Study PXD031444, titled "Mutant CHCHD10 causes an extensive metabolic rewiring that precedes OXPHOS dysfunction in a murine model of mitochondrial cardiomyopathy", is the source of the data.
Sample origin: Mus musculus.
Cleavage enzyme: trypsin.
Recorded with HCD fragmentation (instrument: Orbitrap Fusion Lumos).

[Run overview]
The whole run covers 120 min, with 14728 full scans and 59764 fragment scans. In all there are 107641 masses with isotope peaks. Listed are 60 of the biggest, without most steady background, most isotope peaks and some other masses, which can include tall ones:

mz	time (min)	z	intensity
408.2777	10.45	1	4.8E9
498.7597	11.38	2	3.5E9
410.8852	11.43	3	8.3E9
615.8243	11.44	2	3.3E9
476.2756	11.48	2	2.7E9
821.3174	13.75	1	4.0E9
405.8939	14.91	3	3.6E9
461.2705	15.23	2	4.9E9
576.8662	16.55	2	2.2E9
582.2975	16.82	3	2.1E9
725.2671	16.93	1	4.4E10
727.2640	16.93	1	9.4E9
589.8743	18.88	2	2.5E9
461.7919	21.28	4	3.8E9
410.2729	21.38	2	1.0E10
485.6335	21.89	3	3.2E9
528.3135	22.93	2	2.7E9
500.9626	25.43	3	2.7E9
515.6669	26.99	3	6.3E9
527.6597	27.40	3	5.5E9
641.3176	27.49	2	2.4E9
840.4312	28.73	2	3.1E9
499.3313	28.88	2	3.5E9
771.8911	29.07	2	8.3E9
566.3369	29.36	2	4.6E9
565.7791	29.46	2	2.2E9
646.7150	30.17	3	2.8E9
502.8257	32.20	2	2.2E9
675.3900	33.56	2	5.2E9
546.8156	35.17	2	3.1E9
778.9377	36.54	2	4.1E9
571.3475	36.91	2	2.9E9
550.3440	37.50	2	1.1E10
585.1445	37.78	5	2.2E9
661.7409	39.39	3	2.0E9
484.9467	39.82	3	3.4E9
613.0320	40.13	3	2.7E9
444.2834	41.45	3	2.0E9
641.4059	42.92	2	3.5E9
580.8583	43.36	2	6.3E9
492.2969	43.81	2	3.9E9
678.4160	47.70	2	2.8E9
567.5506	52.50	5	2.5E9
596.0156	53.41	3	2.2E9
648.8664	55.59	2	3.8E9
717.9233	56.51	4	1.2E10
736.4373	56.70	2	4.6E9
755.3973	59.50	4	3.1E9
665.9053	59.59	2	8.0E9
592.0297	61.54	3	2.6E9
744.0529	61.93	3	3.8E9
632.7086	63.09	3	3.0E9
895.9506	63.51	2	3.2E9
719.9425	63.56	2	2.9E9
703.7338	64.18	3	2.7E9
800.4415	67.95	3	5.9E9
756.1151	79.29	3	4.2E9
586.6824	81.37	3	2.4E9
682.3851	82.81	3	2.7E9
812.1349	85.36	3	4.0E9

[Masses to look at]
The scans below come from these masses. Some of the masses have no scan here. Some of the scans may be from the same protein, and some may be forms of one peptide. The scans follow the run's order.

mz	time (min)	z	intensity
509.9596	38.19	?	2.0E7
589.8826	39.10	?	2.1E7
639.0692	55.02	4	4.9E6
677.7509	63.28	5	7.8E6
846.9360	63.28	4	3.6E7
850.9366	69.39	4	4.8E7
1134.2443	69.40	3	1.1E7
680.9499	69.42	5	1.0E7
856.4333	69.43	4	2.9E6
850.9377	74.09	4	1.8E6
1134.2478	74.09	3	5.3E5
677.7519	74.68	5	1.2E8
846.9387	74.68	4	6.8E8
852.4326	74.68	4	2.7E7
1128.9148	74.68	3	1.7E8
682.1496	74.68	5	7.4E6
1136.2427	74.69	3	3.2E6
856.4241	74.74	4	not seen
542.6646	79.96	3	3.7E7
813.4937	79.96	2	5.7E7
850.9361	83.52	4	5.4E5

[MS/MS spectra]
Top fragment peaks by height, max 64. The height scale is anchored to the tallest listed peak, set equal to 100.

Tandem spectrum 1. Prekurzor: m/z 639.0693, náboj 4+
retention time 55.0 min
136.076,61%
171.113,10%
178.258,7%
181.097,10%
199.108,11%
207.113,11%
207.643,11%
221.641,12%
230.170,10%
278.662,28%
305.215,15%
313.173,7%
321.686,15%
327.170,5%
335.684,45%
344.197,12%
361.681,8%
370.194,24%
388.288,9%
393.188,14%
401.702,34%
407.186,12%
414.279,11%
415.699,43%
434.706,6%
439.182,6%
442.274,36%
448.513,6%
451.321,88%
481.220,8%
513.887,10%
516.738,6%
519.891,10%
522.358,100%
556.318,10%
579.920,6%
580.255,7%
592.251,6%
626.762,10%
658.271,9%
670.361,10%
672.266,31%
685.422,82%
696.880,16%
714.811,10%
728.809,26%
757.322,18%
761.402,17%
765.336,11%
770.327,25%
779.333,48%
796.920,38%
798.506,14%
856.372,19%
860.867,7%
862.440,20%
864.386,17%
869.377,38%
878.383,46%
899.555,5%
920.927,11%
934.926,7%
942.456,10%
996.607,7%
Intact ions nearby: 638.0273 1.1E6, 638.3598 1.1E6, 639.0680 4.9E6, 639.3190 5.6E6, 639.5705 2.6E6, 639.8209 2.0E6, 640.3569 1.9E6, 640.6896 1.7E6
Fragment matches: [(451.321, "y1 +K[TMTpro]"), (522.358, "y2 +A"), (685.422, "y3 +Y"), (798.506, "y4 +I"), (899.555, "y5 +T"), (996.607, "y6 +P"), (761.402, "y10^2+"), (796.920, "y11^2+ +A"), (862.440, "y12^2+ +M"), (942.456, "y13^2+ +C[Carbamidomethyl]"), (442.274, "b1 +[TMTpro]-H"), (221.641, "b1^2+"), (556.318, "b2 +N"), (278.662, "b2^2+"), (670.361, "b3 +N"), (335.684, "b3^2+"), (415.699, "b4^2+ +C[Carbamidomethyl]"), (481.220, "b5^2+ +M"), (516.738, "b6^2+ +A"), (592.251, "b7^2+ +E[Cation:Na]"), (672.266, "b8^2+ +C[Carbamidomethyl]"), (728.809, "b9^2+ +L"), (779.333, "b10^2+ +T"), (878.383, "b12^2+ +PT"), (934.926, "b13^2+ +I"), (327.170, "b3-17^2+"), (407.186, "b4-17^2+"), (770.327, "b10-18^2+"), (869.377, "b12-18^2+"), (414.279, "a1"), (171.113, "int(TP-28)"), (181.097, "int(TP-18)"), (199.108, "int(TP)"), (136.076, "Imm-Y"), (305.215, "intact tag")]
Peptide matches:
1. [TMTpro]-HNNC[Carbamidomethyl]MAEC[Carbamidomethyl]LTPTIYAK[TMTpro] with a sodium ion in place of a proton (+21.982 Da); the site is not settled	90%

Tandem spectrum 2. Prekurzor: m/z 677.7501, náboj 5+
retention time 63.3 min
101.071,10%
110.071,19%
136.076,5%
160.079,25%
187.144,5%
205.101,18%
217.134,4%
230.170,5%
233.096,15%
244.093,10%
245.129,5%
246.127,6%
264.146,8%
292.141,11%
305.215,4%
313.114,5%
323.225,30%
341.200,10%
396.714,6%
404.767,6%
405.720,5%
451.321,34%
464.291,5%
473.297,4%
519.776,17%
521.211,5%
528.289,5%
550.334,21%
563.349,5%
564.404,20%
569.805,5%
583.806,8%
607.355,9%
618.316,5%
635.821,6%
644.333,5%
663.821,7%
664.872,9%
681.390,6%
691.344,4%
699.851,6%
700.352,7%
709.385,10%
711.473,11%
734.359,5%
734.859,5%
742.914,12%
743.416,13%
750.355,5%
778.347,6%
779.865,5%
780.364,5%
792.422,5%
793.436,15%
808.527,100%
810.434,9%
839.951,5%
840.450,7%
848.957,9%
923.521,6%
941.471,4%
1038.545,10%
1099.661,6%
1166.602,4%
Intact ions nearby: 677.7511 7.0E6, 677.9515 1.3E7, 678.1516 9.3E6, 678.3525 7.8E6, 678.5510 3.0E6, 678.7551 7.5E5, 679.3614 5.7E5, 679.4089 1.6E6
Fragment matches: [(451.321, "y1 +K[TMTpro]"), (564.404, "y2 +I"), (711.473, "y3 +F"), (808.527, "y4 +P"), (404.767, "y4^2+"), (473.297, "y5^2+ +H"), (1099.661, "y7 +PG"), (550.334, "y7^2+"), (607.355, "y8^2+ +N"), (664.872, "y9^2+ +D"), (742.914, "y11^2+ +GV"), (793.436, "y12^2+ +T"), (941.471, "b6"), (848.957, "y13-17^2+"), (217.134, "int(PF-28)"), (244.093, "int(DQ)"), (245.129, "int(PF)"), (292.141, "int(PGH)"), (101.071, "Imm-Q"), (110.071, "Imm-H"), (136.076, "Imm-Y"), (305.215, "intact tag"), (743.416, "y11^2+ M+1")]
Peptide matches:
1. [TMTpro]-MTPSGYTLDQC[Carbamidomethyl]IQTGVDNPGHPFIK[TMTpro]	90%

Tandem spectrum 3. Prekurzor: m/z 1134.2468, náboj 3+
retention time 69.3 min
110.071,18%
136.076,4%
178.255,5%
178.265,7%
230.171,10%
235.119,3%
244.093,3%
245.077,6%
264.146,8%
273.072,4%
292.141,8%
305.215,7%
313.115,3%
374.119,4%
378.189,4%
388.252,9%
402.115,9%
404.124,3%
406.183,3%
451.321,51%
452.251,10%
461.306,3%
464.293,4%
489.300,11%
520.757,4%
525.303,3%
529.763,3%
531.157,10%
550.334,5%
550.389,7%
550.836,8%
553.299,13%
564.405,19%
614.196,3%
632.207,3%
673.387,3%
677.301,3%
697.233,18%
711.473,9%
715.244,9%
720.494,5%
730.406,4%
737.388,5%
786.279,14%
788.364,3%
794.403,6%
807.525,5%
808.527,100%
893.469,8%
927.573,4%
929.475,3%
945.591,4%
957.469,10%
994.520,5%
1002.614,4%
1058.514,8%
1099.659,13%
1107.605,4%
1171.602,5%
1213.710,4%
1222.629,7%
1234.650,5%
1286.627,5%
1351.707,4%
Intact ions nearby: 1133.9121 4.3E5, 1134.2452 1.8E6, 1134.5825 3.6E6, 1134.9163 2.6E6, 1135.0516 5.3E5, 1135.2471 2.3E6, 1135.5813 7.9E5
Relative to scan 2, the neutral mass is about 16.00 Da heavier. Recurring here: scan 2's y1, y2, y3, y4, y7 and y7^2+. Moved by the same mass: scan 2's b6 to 957.469.
Fragment matches: [(451.321, "y1 +K[TMTpro]"), (564.405, "y2 +I"), (711.473, "y3 +F"), (808.527, "y4 +P"), (945.591, "y5 +H"), (1002.614, "y6 +G"), (1099.659, "y7 +P"), (550.334, "y7^2+"), (1213.710, "y8 +N"), (1222.629, "y19^2+"), (452.251, "b1 +[TMTpro]-M[Oxidation]"), (553.299, "b2 +T"), (737.388, "b4 +PS"), (794.403, "b5 +G"), (957.469, "b6 +Y"), (1058.514, "b7 +T"), (1171.602, "b8 +L"), (1286.627, "b9 +D"), (489.300, "b2-64"), (673.387, "b4-64"), (730.406, "b5-64"), (893.469, "b6-64"), (994.520, "b7-64"), (1107.605, "b8-64"), (525.303, "a2"), (929.475, "a6"), (235.119, "int(HP)"), (244.093, "int(DQ)"), (292.141, "int(PGH)"), (404.124, "int(DQC[Carbamidomethyl])"), (406.183, "int(NPGH)"), (110.071, "Imm-H"), (136.076, "Imm-Y"), (305.215, "intact tag")]
Peptide matches:
1. [TMTpro]-M[Oxidation]TPSGYTLDQC[Carbamidomethyl]IQTGVDNPGHPFIK[TMTpro]	99%

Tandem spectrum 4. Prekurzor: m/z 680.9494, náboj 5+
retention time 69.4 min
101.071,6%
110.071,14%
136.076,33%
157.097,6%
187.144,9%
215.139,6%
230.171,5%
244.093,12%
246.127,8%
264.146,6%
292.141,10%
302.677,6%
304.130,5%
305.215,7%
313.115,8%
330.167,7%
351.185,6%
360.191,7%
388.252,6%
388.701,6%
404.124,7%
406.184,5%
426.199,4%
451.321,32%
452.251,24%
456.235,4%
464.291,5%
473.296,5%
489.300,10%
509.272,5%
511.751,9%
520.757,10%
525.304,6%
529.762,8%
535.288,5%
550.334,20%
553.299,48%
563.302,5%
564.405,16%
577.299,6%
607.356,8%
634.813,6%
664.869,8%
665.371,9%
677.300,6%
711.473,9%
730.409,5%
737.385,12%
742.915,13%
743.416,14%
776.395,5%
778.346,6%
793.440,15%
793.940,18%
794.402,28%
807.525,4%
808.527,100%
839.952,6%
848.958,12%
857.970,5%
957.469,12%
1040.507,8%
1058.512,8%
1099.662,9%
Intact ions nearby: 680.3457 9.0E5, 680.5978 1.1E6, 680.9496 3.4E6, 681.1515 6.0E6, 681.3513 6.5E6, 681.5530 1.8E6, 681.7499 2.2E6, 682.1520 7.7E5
The same neutral mass as scan 3, in a different charge state and at about the same time. The peaks in common include that scan's b6, b7, y1, y2, y3, y4, y7 and y7^2+.
Fragment matches: [(451.321, "y1 +K[TMTpro]"), (564.405, "y2 +I"), (711.473, "y3 +F"), (808.527, "y4 +P"), (473.296, "y5^2+ +H"), (1099.662, "y7 +PG"), (550.334, "y7^2+"), (607.356, "y8^2+ +N"), (664.869, "y9^2+ +D"), (742.915, "y11^2+ +GV"), (793.440, "y12^2+ +T"), (452.251, "b1 +[TMTpro]-M[Oxidation]"), (553.299, "b2 +T"), (737.385, "b4 +PS"), (794.402, "b5 +G"), (957.469, "b6 +Y"), (1058.512, "b7 +T"), (848.958, "y13-17^2+"), (489.300, "b2-64"), (535.288, "b2-18"), (730.409, "b5-64"), (776.395, "b5-18"), (1040.507, "b7-18"), (525.304, "a2"), (157.097, "int(GV)"), (187.144, "int(TL-28)"), (215.139, "int(TL)"), (244.093, "int(DQ)"), (292.141, "int(PGH)"), (330.167, "int(TLD)"), (404.124, "int(DQC[Carbamidomethyl])"), (406.184, "int(NPGH)"), (426.199, "int(VDNP)"), (101.071, "Imm-Q"), (110.071, "Imm-H"), (136.076, "Imm-Y"), (305.215, "intact tag"), (665.371, "y9^2+ M+1"), (743.416, "y11^2+ M+1"), (793.940, "y12^2+ M+1")]
Peptide matches:
1. [TMTpro]-M[Oxidation]TPSGYTLDQC[Carbamidomethyl]IQTGVDNPGHPFIK[TMTpro]	99%

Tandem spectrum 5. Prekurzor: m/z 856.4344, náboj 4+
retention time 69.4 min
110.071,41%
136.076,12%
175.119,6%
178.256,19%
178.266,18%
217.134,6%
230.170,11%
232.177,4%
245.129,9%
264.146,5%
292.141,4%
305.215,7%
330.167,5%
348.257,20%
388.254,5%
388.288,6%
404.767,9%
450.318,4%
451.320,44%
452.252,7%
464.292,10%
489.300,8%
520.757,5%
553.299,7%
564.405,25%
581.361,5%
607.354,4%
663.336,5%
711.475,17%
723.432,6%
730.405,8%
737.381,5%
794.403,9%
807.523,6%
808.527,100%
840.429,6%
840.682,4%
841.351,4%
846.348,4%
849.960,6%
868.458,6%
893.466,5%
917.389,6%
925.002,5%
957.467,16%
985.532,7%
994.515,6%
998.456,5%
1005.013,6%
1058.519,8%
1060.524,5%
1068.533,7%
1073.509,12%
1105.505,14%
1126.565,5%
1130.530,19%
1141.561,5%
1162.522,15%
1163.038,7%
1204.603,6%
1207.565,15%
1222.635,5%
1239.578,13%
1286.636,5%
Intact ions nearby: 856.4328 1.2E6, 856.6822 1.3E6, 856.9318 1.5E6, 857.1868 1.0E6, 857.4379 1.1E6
Compared with scan 3, the neutral mass is about 21.99 Da heavier. The peaks in common include scan 3's b5, b6, b7, b9, y1, y2, y3 and y4.
Fragment matches: [(451.320, "y1 +K[TMTpro]"), (564.405, "y2 +I"), (711.475, "y3 +F"), (808.527, "y4 +P"), (404.767, "y4^2+"), (607.354, "y8^2+"), (868.458, "y13^2+"), (925.002, "y14^2+ +I"), (1005.013, "y15^2+ +C[Carbamidomethyl]"), (1126.565, "y17^2+ +DQ"), (452.252, "b1 +[TMTpro]-M[Oxidation]"), (553.299, "b2 +T"), (737.381, "b4 +PS"), (794.403, "b5 +G"), (957.467, "b6 +Y"), (1058.519, "b7 +T"), (1286.636, "b9 +LD"), (1060.524, "y16-17^2+"), (489.300, "b2-64"), (730.405, "b5-64"), (893.466, "b6-64"), (994.515, "b7-64"), (1222.635, "b9-64"), (840.429, "precursor-64^4+"), (217.134, "int(PF-28)"), (245.129, "int(PF)"), (292.141, "int(PGH)"), (330.167, "int(TLD)"), (110.071, "Imm-H"), (136.076, "Imm-Y"), (305.215, "intact tag"), (840.682, "precursor-64^4+ M+1")]
Peptide matches:
1. [TMTpro]-M[Oxidation]TPSGYTLDQC[Carbamidomethyl]IQTGVDNPGHPFIK[TMTpro] and a sodium ion in place of a proton (+21.982 Da), position not fixed by the fragments	90%

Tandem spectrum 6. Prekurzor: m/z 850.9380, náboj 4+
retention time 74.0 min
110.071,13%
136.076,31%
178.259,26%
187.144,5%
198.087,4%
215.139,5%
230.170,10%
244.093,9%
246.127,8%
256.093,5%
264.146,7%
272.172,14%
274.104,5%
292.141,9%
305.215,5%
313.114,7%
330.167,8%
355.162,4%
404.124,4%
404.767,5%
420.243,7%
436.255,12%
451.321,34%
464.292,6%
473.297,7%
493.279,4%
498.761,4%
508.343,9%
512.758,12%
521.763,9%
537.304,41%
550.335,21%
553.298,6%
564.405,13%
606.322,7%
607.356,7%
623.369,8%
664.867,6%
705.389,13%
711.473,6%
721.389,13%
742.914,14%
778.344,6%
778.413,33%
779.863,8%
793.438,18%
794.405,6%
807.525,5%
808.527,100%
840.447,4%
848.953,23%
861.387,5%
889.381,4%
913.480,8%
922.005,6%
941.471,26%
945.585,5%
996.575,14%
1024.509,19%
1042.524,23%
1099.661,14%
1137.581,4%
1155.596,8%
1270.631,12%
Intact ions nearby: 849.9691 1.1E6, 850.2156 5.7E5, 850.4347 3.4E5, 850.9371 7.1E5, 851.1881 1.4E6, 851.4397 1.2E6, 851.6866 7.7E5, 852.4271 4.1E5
The same neutral mass as scan 3, at another charge, but 5 min later. A modification may sit on another residue here, which would move the fragments between the two sites. Shared peaks include scan 3's y1, y2, y3, y4 and y5.
Fragment matches: [(451.321, "y1 +K[TMTpro]"), (564.405, "y2 +I"), (711.473, "y3 +F"), (808.527, "y4 +P"), (404.767, "y4^2+"), (945.585, "y5 +H"), (473.297, "y5^2+"), (922.005, "y14^2+"), (436.255, "b1 +[TMTpro]-M"), (537.304, "b2 +T"), (721.389, "b4 +PS"), (778.413, "b5 +G"), (941.471, "b6 +Y"), (1042.524, "b7 +T"), (1155.596, "b8 +L"), (1270.631, "b9 +D"), (1024.509, "b7-18"), (913.480, "a6"), (187.144, "int(TL-28)"), (215.139, "int(TL)"), (244.093, "int(DQ)"), (292.141, "int(GHP)"), (330.167, "int(TLD)"), (404.124, "int(DQC[Carbamidomethyl])"), (110.071, "Imm-H"), (136.076, "Imm-Y"), (305.215, "intact tag")]
Peptide matches:
1. [TMTpro]-MTPSGYTLDQC[Carbamidomethyl]IQTGVDNP[Oxidation]GHPFIK[TMTpro]	95%

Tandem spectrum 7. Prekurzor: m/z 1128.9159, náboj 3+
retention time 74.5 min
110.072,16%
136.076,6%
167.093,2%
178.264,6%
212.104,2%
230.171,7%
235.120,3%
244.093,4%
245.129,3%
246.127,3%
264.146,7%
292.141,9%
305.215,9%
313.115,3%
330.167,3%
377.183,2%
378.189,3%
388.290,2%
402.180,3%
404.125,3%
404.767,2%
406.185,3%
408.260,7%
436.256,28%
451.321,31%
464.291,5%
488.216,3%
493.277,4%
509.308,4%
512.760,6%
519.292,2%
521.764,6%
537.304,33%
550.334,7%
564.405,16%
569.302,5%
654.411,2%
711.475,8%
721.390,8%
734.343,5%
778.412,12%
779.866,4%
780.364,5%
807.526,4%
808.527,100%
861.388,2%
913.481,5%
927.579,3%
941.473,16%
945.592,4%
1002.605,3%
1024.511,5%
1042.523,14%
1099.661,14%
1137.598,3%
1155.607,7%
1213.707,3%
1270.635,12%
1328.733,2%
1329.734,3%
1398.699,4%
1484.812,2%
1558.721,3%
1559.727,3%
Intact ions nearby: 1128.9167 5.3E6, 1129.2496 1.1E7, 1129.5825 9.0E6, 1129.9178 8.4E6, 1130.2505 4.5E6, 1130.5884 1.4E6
The same neutral mass as scan 2, at another charge, but 11 min later. Recurring here: that scan's b6, y1, y2, y3, y4, y4^2+, y7 and y7^2+.
Fragment matches: [(451.321, "y1 +K[TMTpro]"), (564.405, "y2 +I"), (711.475, "y3 +F"), (808.527, "y4 +P"), (404.767, "y4^2+"), (945.592, "y5 +H"), (1002.605, "y6 +G"), (1099.661, "y7 +P"), (550.334, "y7^2+"), (1213.707, "y8 +N"), (1328.733, "y9 +D"), (1484.812, "y11 +GV"), (436.256, "b1 +[TMTpro]-M"), (537.304, "b2 +T"), (721.390, "b4 +PS"), (778.412, "b5 +G"), (941.473, "b6 +Y"), (1042.523, "b7 +T"), (1155.607, "b8 +L"), (1270.635, "b9 +D"), (1398.699, "b10 +Q"), (1558.721, "b11 +C[Carbamidomethyl]"), (519.292, "b2-18"), (1024.511, "b7-18"), (1137.598, "b8-18"), (408.260, "a1"), (509.308, "a2"), (913.481, "a6"), (212.104, "int(NP)"), (235.120, "int(HP)"), (244.093, "int(DQ)"), (245.129, "int(PF)"), (292.141, "int(PGH)"), (330.167, "int(TLD)"), (402.180, "int(QC[Carbamidomethyl]I)"), (404.125, "int(DQC[Carbamidomethyl])"), (406.185, "int(NPGH)"), (110.072, "Imm-H"), (136.076, "Imm-Y"), (305.215, "intact tag"), (1329.734, "y9 M+1"), (1559.727, "b11 M+1")]
Peptide matches:
1. [TMTpro]-MTPSGYTLDQC[Carbamidomethyl]IQTGVDNPGHPFIK[TMTpro]	99%

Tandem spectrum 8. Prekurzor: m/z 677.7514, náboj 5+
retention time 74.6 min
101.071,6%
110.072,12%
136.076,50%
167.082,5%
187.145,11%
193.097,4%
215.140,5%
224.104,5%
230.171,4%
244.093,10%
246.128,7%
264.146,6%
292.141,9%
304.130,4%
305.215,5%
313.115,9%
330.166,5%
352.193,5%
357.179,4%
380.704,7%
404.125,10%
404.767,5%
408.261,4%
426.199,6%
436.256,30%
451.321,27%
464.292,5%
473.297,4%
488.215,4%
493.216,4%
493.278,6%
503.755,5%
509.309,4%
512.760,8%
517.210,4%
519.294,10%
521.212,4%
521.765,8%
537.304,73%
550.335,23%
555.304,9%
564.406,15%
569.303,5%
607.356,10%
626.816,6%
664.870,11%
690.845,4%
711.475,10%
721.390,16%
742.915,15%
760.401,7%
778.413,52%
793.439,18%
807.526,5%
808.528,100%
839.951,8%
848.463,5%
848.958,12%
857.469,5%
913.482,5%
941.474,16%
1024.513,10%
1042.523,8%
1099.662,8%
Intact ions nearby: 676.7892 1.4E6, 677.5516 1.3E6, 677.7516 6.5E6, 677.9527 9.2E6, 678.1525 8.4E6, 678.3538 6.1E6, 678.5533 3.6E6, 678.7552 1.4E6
Same neutral mass as scan 7, in a different charge state and at about the same time. The peaks in common include that scan's b7, y1, y2, y3, y4, y4^2+, y7 and y7^2+.
Fragment matches: [(451.321, "y1 +K[TMTpro]"), (564.406, "y2 +I"), (711.475, "y3 +F"), (808.528, "y4 +P"), (404.767, "y4^2+"), (473.297, "y5^2+ +H"), (1099.662, "y7 +PG"), (550.335, "y7^2+"), (607.356, "y8^2+ +N"), (664.870, "y9^2+ +D"), (742.915, "y11^2+ +GV"), (793.439, "y12^2+ +T"), (857.469, "y13^2+ +Q"), (436.256, "b1 +[TMTpro]-M"), (537.304, "b2 +T"), (721.390, "b4 +PS"), (778.413, "b5 +G"), (941.474, "b6 +Y"), (1042.523, "b7 +T"), (848.463, "y13-18^2+"), (848.958, "y13-17^2+"), (519.294, "b2-18"), (760.401, "b5-18"), (1024.513, "b7-18"), (408.261, "a1"), (509.309, "a2"), (913.482, "a6"), (187.145, "int(TL-28)"), (215.140, "int(TL)"), (244.093, "int(DQ)"), (292.141, "int(PGH)"), (330.166, "int(TLD)"), (357.179, "int(LDQ)"), (404.125, "int(DQC[Carbamidomethyl])"), (426.199, "int(VDNP)"), (517.210, "int(LDQC[Carbamidomethyl])"), (101.071, "Imm-Q"), (110.072, "Imm-H"), (136.076, "Imm-Y"), (305.215, "intact tag")]
Peptide matches:
1. [TMTpro]-MTPSGYTLDQC[Carbamidomethyl]IQTGVDNPGHPFIK[TMTpro]	99%

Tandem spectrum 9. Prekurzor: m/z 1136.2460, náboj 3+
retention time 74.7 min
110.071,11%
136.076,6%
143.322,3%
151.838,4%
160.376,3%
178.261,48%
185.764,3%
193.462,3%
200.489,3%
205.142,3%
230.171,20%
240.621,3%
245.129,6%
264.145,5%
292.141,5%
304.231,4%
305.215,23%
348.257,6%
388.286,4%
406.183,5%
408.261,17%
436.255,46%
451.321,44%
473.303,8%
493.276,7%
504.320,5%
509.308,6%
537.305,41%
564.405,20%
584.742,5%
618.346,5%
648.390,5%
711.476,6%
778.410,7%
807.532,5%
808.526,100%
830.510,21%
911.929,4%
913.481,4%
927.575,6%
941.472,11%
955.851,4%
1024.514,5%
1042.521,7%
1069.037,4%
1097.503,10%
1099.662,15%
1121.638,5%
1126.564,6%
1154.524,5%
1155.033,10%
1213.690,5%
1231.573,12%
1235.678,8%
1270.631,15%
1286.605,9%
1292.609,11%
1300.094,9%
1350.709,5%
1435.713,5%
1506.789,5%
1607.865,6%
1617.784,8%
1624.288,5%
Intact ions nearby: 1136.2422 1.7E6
Against scan 5, the neutral mass is about 15.99 Da lighter. Recurring here: that scan's y1, y2, y3, y4 and y17^2+. Moved by the same mass: that scan's b1 to 436.255, b2 to 537.305, b5 to 778.410, b6 to 941.472, b7 to 1042.521.
Fragment matches: [(451.321, "y1 +K[TMTpro]"), (564.405, "y2 +I"), (711.476, "y3 +F"), (808.526, "y4 +P"), (473.303, "y5^2+ +H"), (1099.662, "y7 +PG"), (1213.690, "y8 +N"), (1350.709, "y9 +D[Cation:Na]"), (1506.789, "y11 +GV"), (1607.865, "y12 +T"), (1069.037, "y16^2+"), (1126.564, "y17^2+ +D"), (1435.713, "y23^2+"), (436.255, "b1 +[TMTpro]-M"), (537.305, "b2 +T"), (778.410, "b5 +PSG"), (941.472, "b6 +Y"), (1042.521, "b7 +T"), (1270.631, "b9 +LD"), (1300.094, "b21^2+"), (1024.514, "b7-18"), (408.261, "a1"), (509.308, "a2"), (913.481, "a6"), (245.129, "int(PF)"), (292.141, "int(PGH)"), (406.183, "int(NPGH)"), (110.071, "Imm-H"), (136.076, "Imm-Y"), (305.215, "intact tag")]
Peptide matches:
1. [TMTpro]-MTPSGYTLDQC[Carbamidomethyl]IQTGVDNPGHPFIK[TMTpro] and a sodium ion in place of a proton (+21.982 Da), position not fixed by the fragments	90%

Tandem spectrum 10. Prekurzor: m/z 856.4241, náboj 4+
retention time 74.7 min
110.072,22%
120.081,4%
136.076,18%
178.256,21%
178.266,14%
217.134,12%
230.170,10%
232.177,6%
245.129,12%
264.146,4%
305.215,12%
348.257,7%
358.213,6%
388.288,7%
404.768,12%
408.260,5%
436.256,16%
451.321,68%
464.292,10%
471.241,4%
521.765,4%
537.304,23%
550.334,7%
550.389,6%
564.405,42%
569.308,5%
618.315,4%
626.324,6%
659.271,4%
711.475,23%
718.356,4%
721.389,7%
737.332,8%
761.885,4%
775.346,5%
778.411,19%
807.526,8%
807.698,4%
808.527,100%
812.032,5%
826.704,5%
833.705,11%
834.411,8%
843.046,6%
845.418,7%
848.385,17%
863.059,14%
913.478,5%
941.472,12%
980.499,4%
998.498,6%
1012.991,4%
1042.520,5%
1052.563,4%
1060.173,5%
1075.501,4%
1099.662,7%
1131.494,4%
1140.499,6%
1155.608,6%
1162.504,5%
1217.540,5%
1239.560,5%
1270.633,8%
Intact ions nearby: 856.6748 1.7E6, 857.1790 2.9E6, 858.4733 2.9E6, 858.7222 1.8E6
Compared with scan 7, this peptide measures about 37.94 Da heavier. Shared peaks include scan 7's b9, y1, y2, y3, y4, y4^2+, y7 and y7^2+.
Fragment matches: [(451.321, "y1 +K[TMTpro]"), (564.405, "y2 +I"), (711.475, "y3 +F"), (808.527, "y4 +P"), (404.768, "y4^2+"), (1099.662, "y7 +PGH"), (550.334, "y7^2+"), (761.885, "y11^2+"), (1012.991, "y15^2+"), (718.356, "y16^3+ +Q"), (436.256, "b1 +[TMTpro]-M"), (537.304, "b2 +T"), (721.389, "b4 +PS"), (778.411, "b5 +G"), (941.472, "b6 +Y"), (1042.520, "b7 +T"), (1155.608, "b8 +L"), (1270.633, "b9 +D"), (408.260, "a1"), (913.478, "a6"), (217.134, "int(PF-28)"), (245.129, "int(PF)"), (358.213, "int(PFI)"), (110.072, "Imm-H"), (120.081, "Imm-F"), (136.076, "Imm-Y"), (305.215, "intact tag")]
Peptide matches:
1. [TMTpro]-MTPSGYTLDQC[Carbamidomethyl]IQTGVDNPGHPFIK[TMTpro] with a calcium ion in place of two protons (+37.947 Da); the site is not settled	90%

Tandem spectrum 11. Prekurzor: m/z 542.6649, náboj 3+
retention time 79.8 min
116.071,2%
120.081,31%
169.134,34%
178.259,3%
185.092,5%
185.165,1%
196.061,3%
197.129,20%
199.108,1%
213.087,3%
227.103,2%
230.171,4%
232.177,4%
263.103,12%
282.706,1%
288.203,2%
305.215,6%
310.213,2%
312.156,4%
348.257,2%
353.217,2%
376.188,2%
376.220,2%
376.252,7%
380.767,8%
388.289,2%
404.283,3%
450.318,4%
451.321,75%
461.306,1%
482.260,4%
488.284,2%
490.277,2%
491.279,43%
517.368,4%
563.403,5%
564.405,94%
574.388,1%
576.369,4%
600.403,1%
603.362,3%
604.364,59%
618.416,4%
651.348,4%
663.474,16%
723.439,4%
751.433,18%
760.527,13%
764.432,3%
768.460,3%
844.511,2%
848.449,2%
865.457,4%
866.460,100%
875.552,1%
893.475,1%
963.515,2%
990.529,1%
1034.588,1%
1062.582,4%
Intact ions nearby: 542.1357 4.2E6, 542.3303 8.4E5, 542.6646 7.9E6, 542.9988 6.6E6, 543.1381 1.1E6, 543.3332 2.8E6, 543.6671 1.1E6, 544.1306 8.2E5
Fragment matches: [(451.321, "y1 +K[TMTpro]"), (564.405, "y2 +I"), (282.706, "y2^2+"), (663.474, "y3 +V"), (760.527, "y4 +P"), (380.767, "y4^2+"), (875.552, "y5 +D"), (376.252, "b1 +[TMTpro]-A"), (491.279, "b2 +D"), (604.364, "b3 +L"), (751.433, "b4 +F"), (866.460, "b5 +D"), (963.515, "b6 +P"), (1062.582, "b7 +V"), (848.449, "b5-18"), (348.257, "a1"), (576.369, "a3"), (723.439, "a4"), (1034.588, "a7"), (169.134, "int(PV-28)"), (185.092, "int(DP-28)"), (197.129, "int(PV)"), (213.087, "int(DP)"), (263.103, "int(FD)"), (310.213, "int(PVI)"), (312.156, "int(DPV)"), (376.188, "int(DLF)"), (120.081, "Imm-F"), (305.215, "intact tag")]
Peptide matches:
1. [TMTpro]-ADLFDPVIK[TMTpro]	99%

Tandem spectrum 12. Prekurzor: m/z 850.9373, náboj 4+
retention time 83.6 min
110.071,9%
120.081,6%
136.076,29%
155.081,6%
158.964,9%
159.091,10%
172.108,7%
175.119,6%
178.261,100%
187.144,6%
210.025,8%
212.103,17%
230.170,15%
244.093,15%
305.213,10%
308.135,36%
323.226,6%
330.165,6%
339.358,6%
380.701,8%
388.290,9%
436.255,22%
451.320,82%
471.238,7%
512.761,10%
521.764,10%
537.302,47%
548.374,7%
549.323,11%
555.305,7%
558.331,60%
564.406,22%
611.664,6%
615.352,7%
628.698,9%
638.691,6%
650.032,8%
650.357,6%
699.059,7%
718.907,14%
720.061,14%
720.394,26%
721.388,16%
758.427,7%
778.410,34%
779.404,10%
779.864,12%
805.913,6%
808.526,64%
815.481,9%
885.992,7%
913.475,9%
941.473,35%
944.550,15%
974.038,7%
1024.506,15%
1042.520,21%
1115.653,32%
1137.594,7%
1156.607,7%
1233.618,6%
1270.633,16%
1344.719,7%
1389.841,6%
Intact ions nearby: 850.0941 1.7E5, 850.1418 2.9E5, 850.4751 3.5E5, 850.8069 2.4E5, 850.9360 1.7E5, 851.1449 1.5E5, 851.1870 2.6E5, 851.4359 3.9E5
The same neutral mass as scan 3, in a different charge state, but 14 min later. A modification may sit on another residue here, which would move the fragments between the two sites. Shared peaks include scan 3's y1, y2 and y4.
Fragment matches: [(451.320, "y1 +K[TMTpro]"), (564.406, "y2 +I"), (808.526, "y4 +PF"), (1115.653, "y7 +P[Oxidation]GH"), (558.331, "y7^2+"), (615.352, "y8^2+ +N"), (1344.719, "y9 +D"), (436.255, "b1 +[TMTpro]-M"), (537.302, "b2 +T"), (721.388, "b4 +PS"), (778.410, "b5 +G"), (941.473, "b6 +Y"), (1042.520, "b7 +T"), (1270.633, "b9 +LD"), (1024.506, "b7-18"), (1137.594, "b8-18"), (913.475, "a6"), (244.093, "int(DQ)"), (308.135, "int(P[Oxidation]GH)"), (330.165, "int(TLD)"), (110.071, "Imm-H"), (120.081, "Imm-F"), (136.076, "Imm-Y"), (305.213, "intact tag")]
Peptide matches:
1. [TMTpro]-MTPSGYTLDQC[Carbamidomethyl]IQTGVDNP[Oxidation]GHPFIK[TMTpro]	65%
2. [TMTpro]-MTPSGYTLDQC[Carbamidomethyl]IQTGVDNPGH[Oxidation]PFIK[TMTpro]	10%
The fragments leave the site open.

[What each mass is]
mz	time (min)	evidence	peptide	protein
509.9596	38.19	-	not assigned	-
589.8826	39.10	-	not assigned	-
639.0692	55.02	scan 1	[TMTpro]-HNNC[Carbamidomethyl]MAEC[Carbamidomethyl]LTPTIYAK[TMTpro] and a sodium ion in place of a proton (+21.982 Da), position not fixed by the fragments	Ckmt2
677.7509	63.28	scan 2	[TMTpro]-MTPSGYTLDQC[Carbamidomethyl]IQTGVDNPGHPFIK[TMTpro]	Ckmt2
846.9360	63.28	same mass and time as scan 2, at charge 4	[TMTpro]-MTPSGYTLDQC[Carbamidomethyl]IQTGVDNPGHPFIK[TMTpro]	Ckmt2
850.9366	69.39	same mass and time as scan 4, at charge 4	[TMTpro]-M[Oxidation]TPSGYTLDQC[Carbamidomethyl]IQTGVDNPGHPFIK[TMTpro]	Ckmt2
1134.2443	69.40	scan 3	[TMTpro]-M[Oxidation]TPSGYTLDQC[Carbamidomethyl]IQTGVDNPGHPFIK[TMTpro]	Ckmt2
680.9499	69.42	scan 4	[TMTpro]-M[Oxidation]TPSGYTLDQC[Carbamidomethyl]IQTGVDNPGHPFIK[TMTpro]	Ckmt2
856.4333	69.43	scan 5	[TMTpro]-M[Oxidation]TPSGYTLDQC[Carbamidomethyl]IQTGVDNPGHPFIK[TMTpro], carrying a sodium ion in place of a proton (+21.982 Da) at an undetermined site	Ckmt2
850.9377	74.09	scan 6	[TMTpro]-MTPSGYTLDQC[Carbamidomethyl]IQTGVDNP[Oxidation]GHPFIK[TMTpro]	Ckmt2
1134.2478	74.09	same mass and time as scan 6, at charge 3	[TMTpro]-MTPSGYTLDQC[Carbamidomethyl]IQTGVDNP[Oxidation]GHPFIK[TMTpro]	Ckmt2
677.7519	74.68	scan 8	[TMTpro]-MTPSGYTLDQC[Carbamidomethyl]IQTGVDNPGHPFIK[TMTpro]	Ckmt2
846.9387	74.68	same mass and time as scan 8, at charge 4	[TMTpro]-MTPSGYTLDQC[Carbamidomethyl]IQTGVDNPGHPFIK[TMTpro]	Ckmt2
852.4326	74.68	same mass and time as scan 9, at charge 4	[TMTpro]-MTPSGYTLDQC[Carbamidomethyl]IQTGVDNPGHPFIK[TMTpro] and a sodium ion in place of a proton (+21.982 Da), position not fixed by the fragments	Ckmt2
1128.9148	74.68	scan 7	[TMTpro]-MTPSGYTLDQC[Carbamidomethyl]IQTGVDNPGHPFIK[TMTpro]	Ckmt2
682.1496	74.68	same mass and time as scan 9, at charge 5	[TMTpro]-MTPSGYTLDQC[Carbamidomethyl]IQTGVDNPGHPFIK[TMTpro] plus a sodium ion in place of a proton (+21.982 Da), site not determined	Ckmt2
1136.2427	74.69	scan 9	[TMTpro]-MTPSGYTLDQC[Carbamidomethyl]IQTGVDNPGHPFIK[TMTpro] with a sodium ion in place of a proton (+21.982 Da); the site is not settled	Ckmt2
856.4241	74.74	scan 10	[TMTpro]-MTPSGYTLDQC[Carbamidomethyl]IQTGVDNPGHPFIK[TMTpro] with a calcium ion in place of two protons (+37.947 Da) (unlocalised)	Ckmt2
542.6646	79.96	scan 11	[TMTpro]-ADLFDPVIK[TMTpro]	Ckmt2
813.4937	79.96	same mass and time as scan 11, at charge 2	[TMTpro]-ADLFDPVIK[TMTpro]	Ckmt2
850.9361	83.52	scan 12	[TMTpro]-MTPSGYTLDQC[Carbamidomethyl]IQTGVDNP[Oxidation]GHPFIK[TMTpro] (uncertain)	Ckmt2, if the peptide is right

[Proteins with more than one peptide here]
- Scans 1, 2, 3, 4, 5, 6, 7, 8, 9, 10 and 11: 3 peptides of Creatine kinase S-type, mitochondrial (Ckmt2, Q6P8J7). These scans cover residues 60-75, 80-104 and 120-128 of its 419 residues. Scan 12 may belong here too.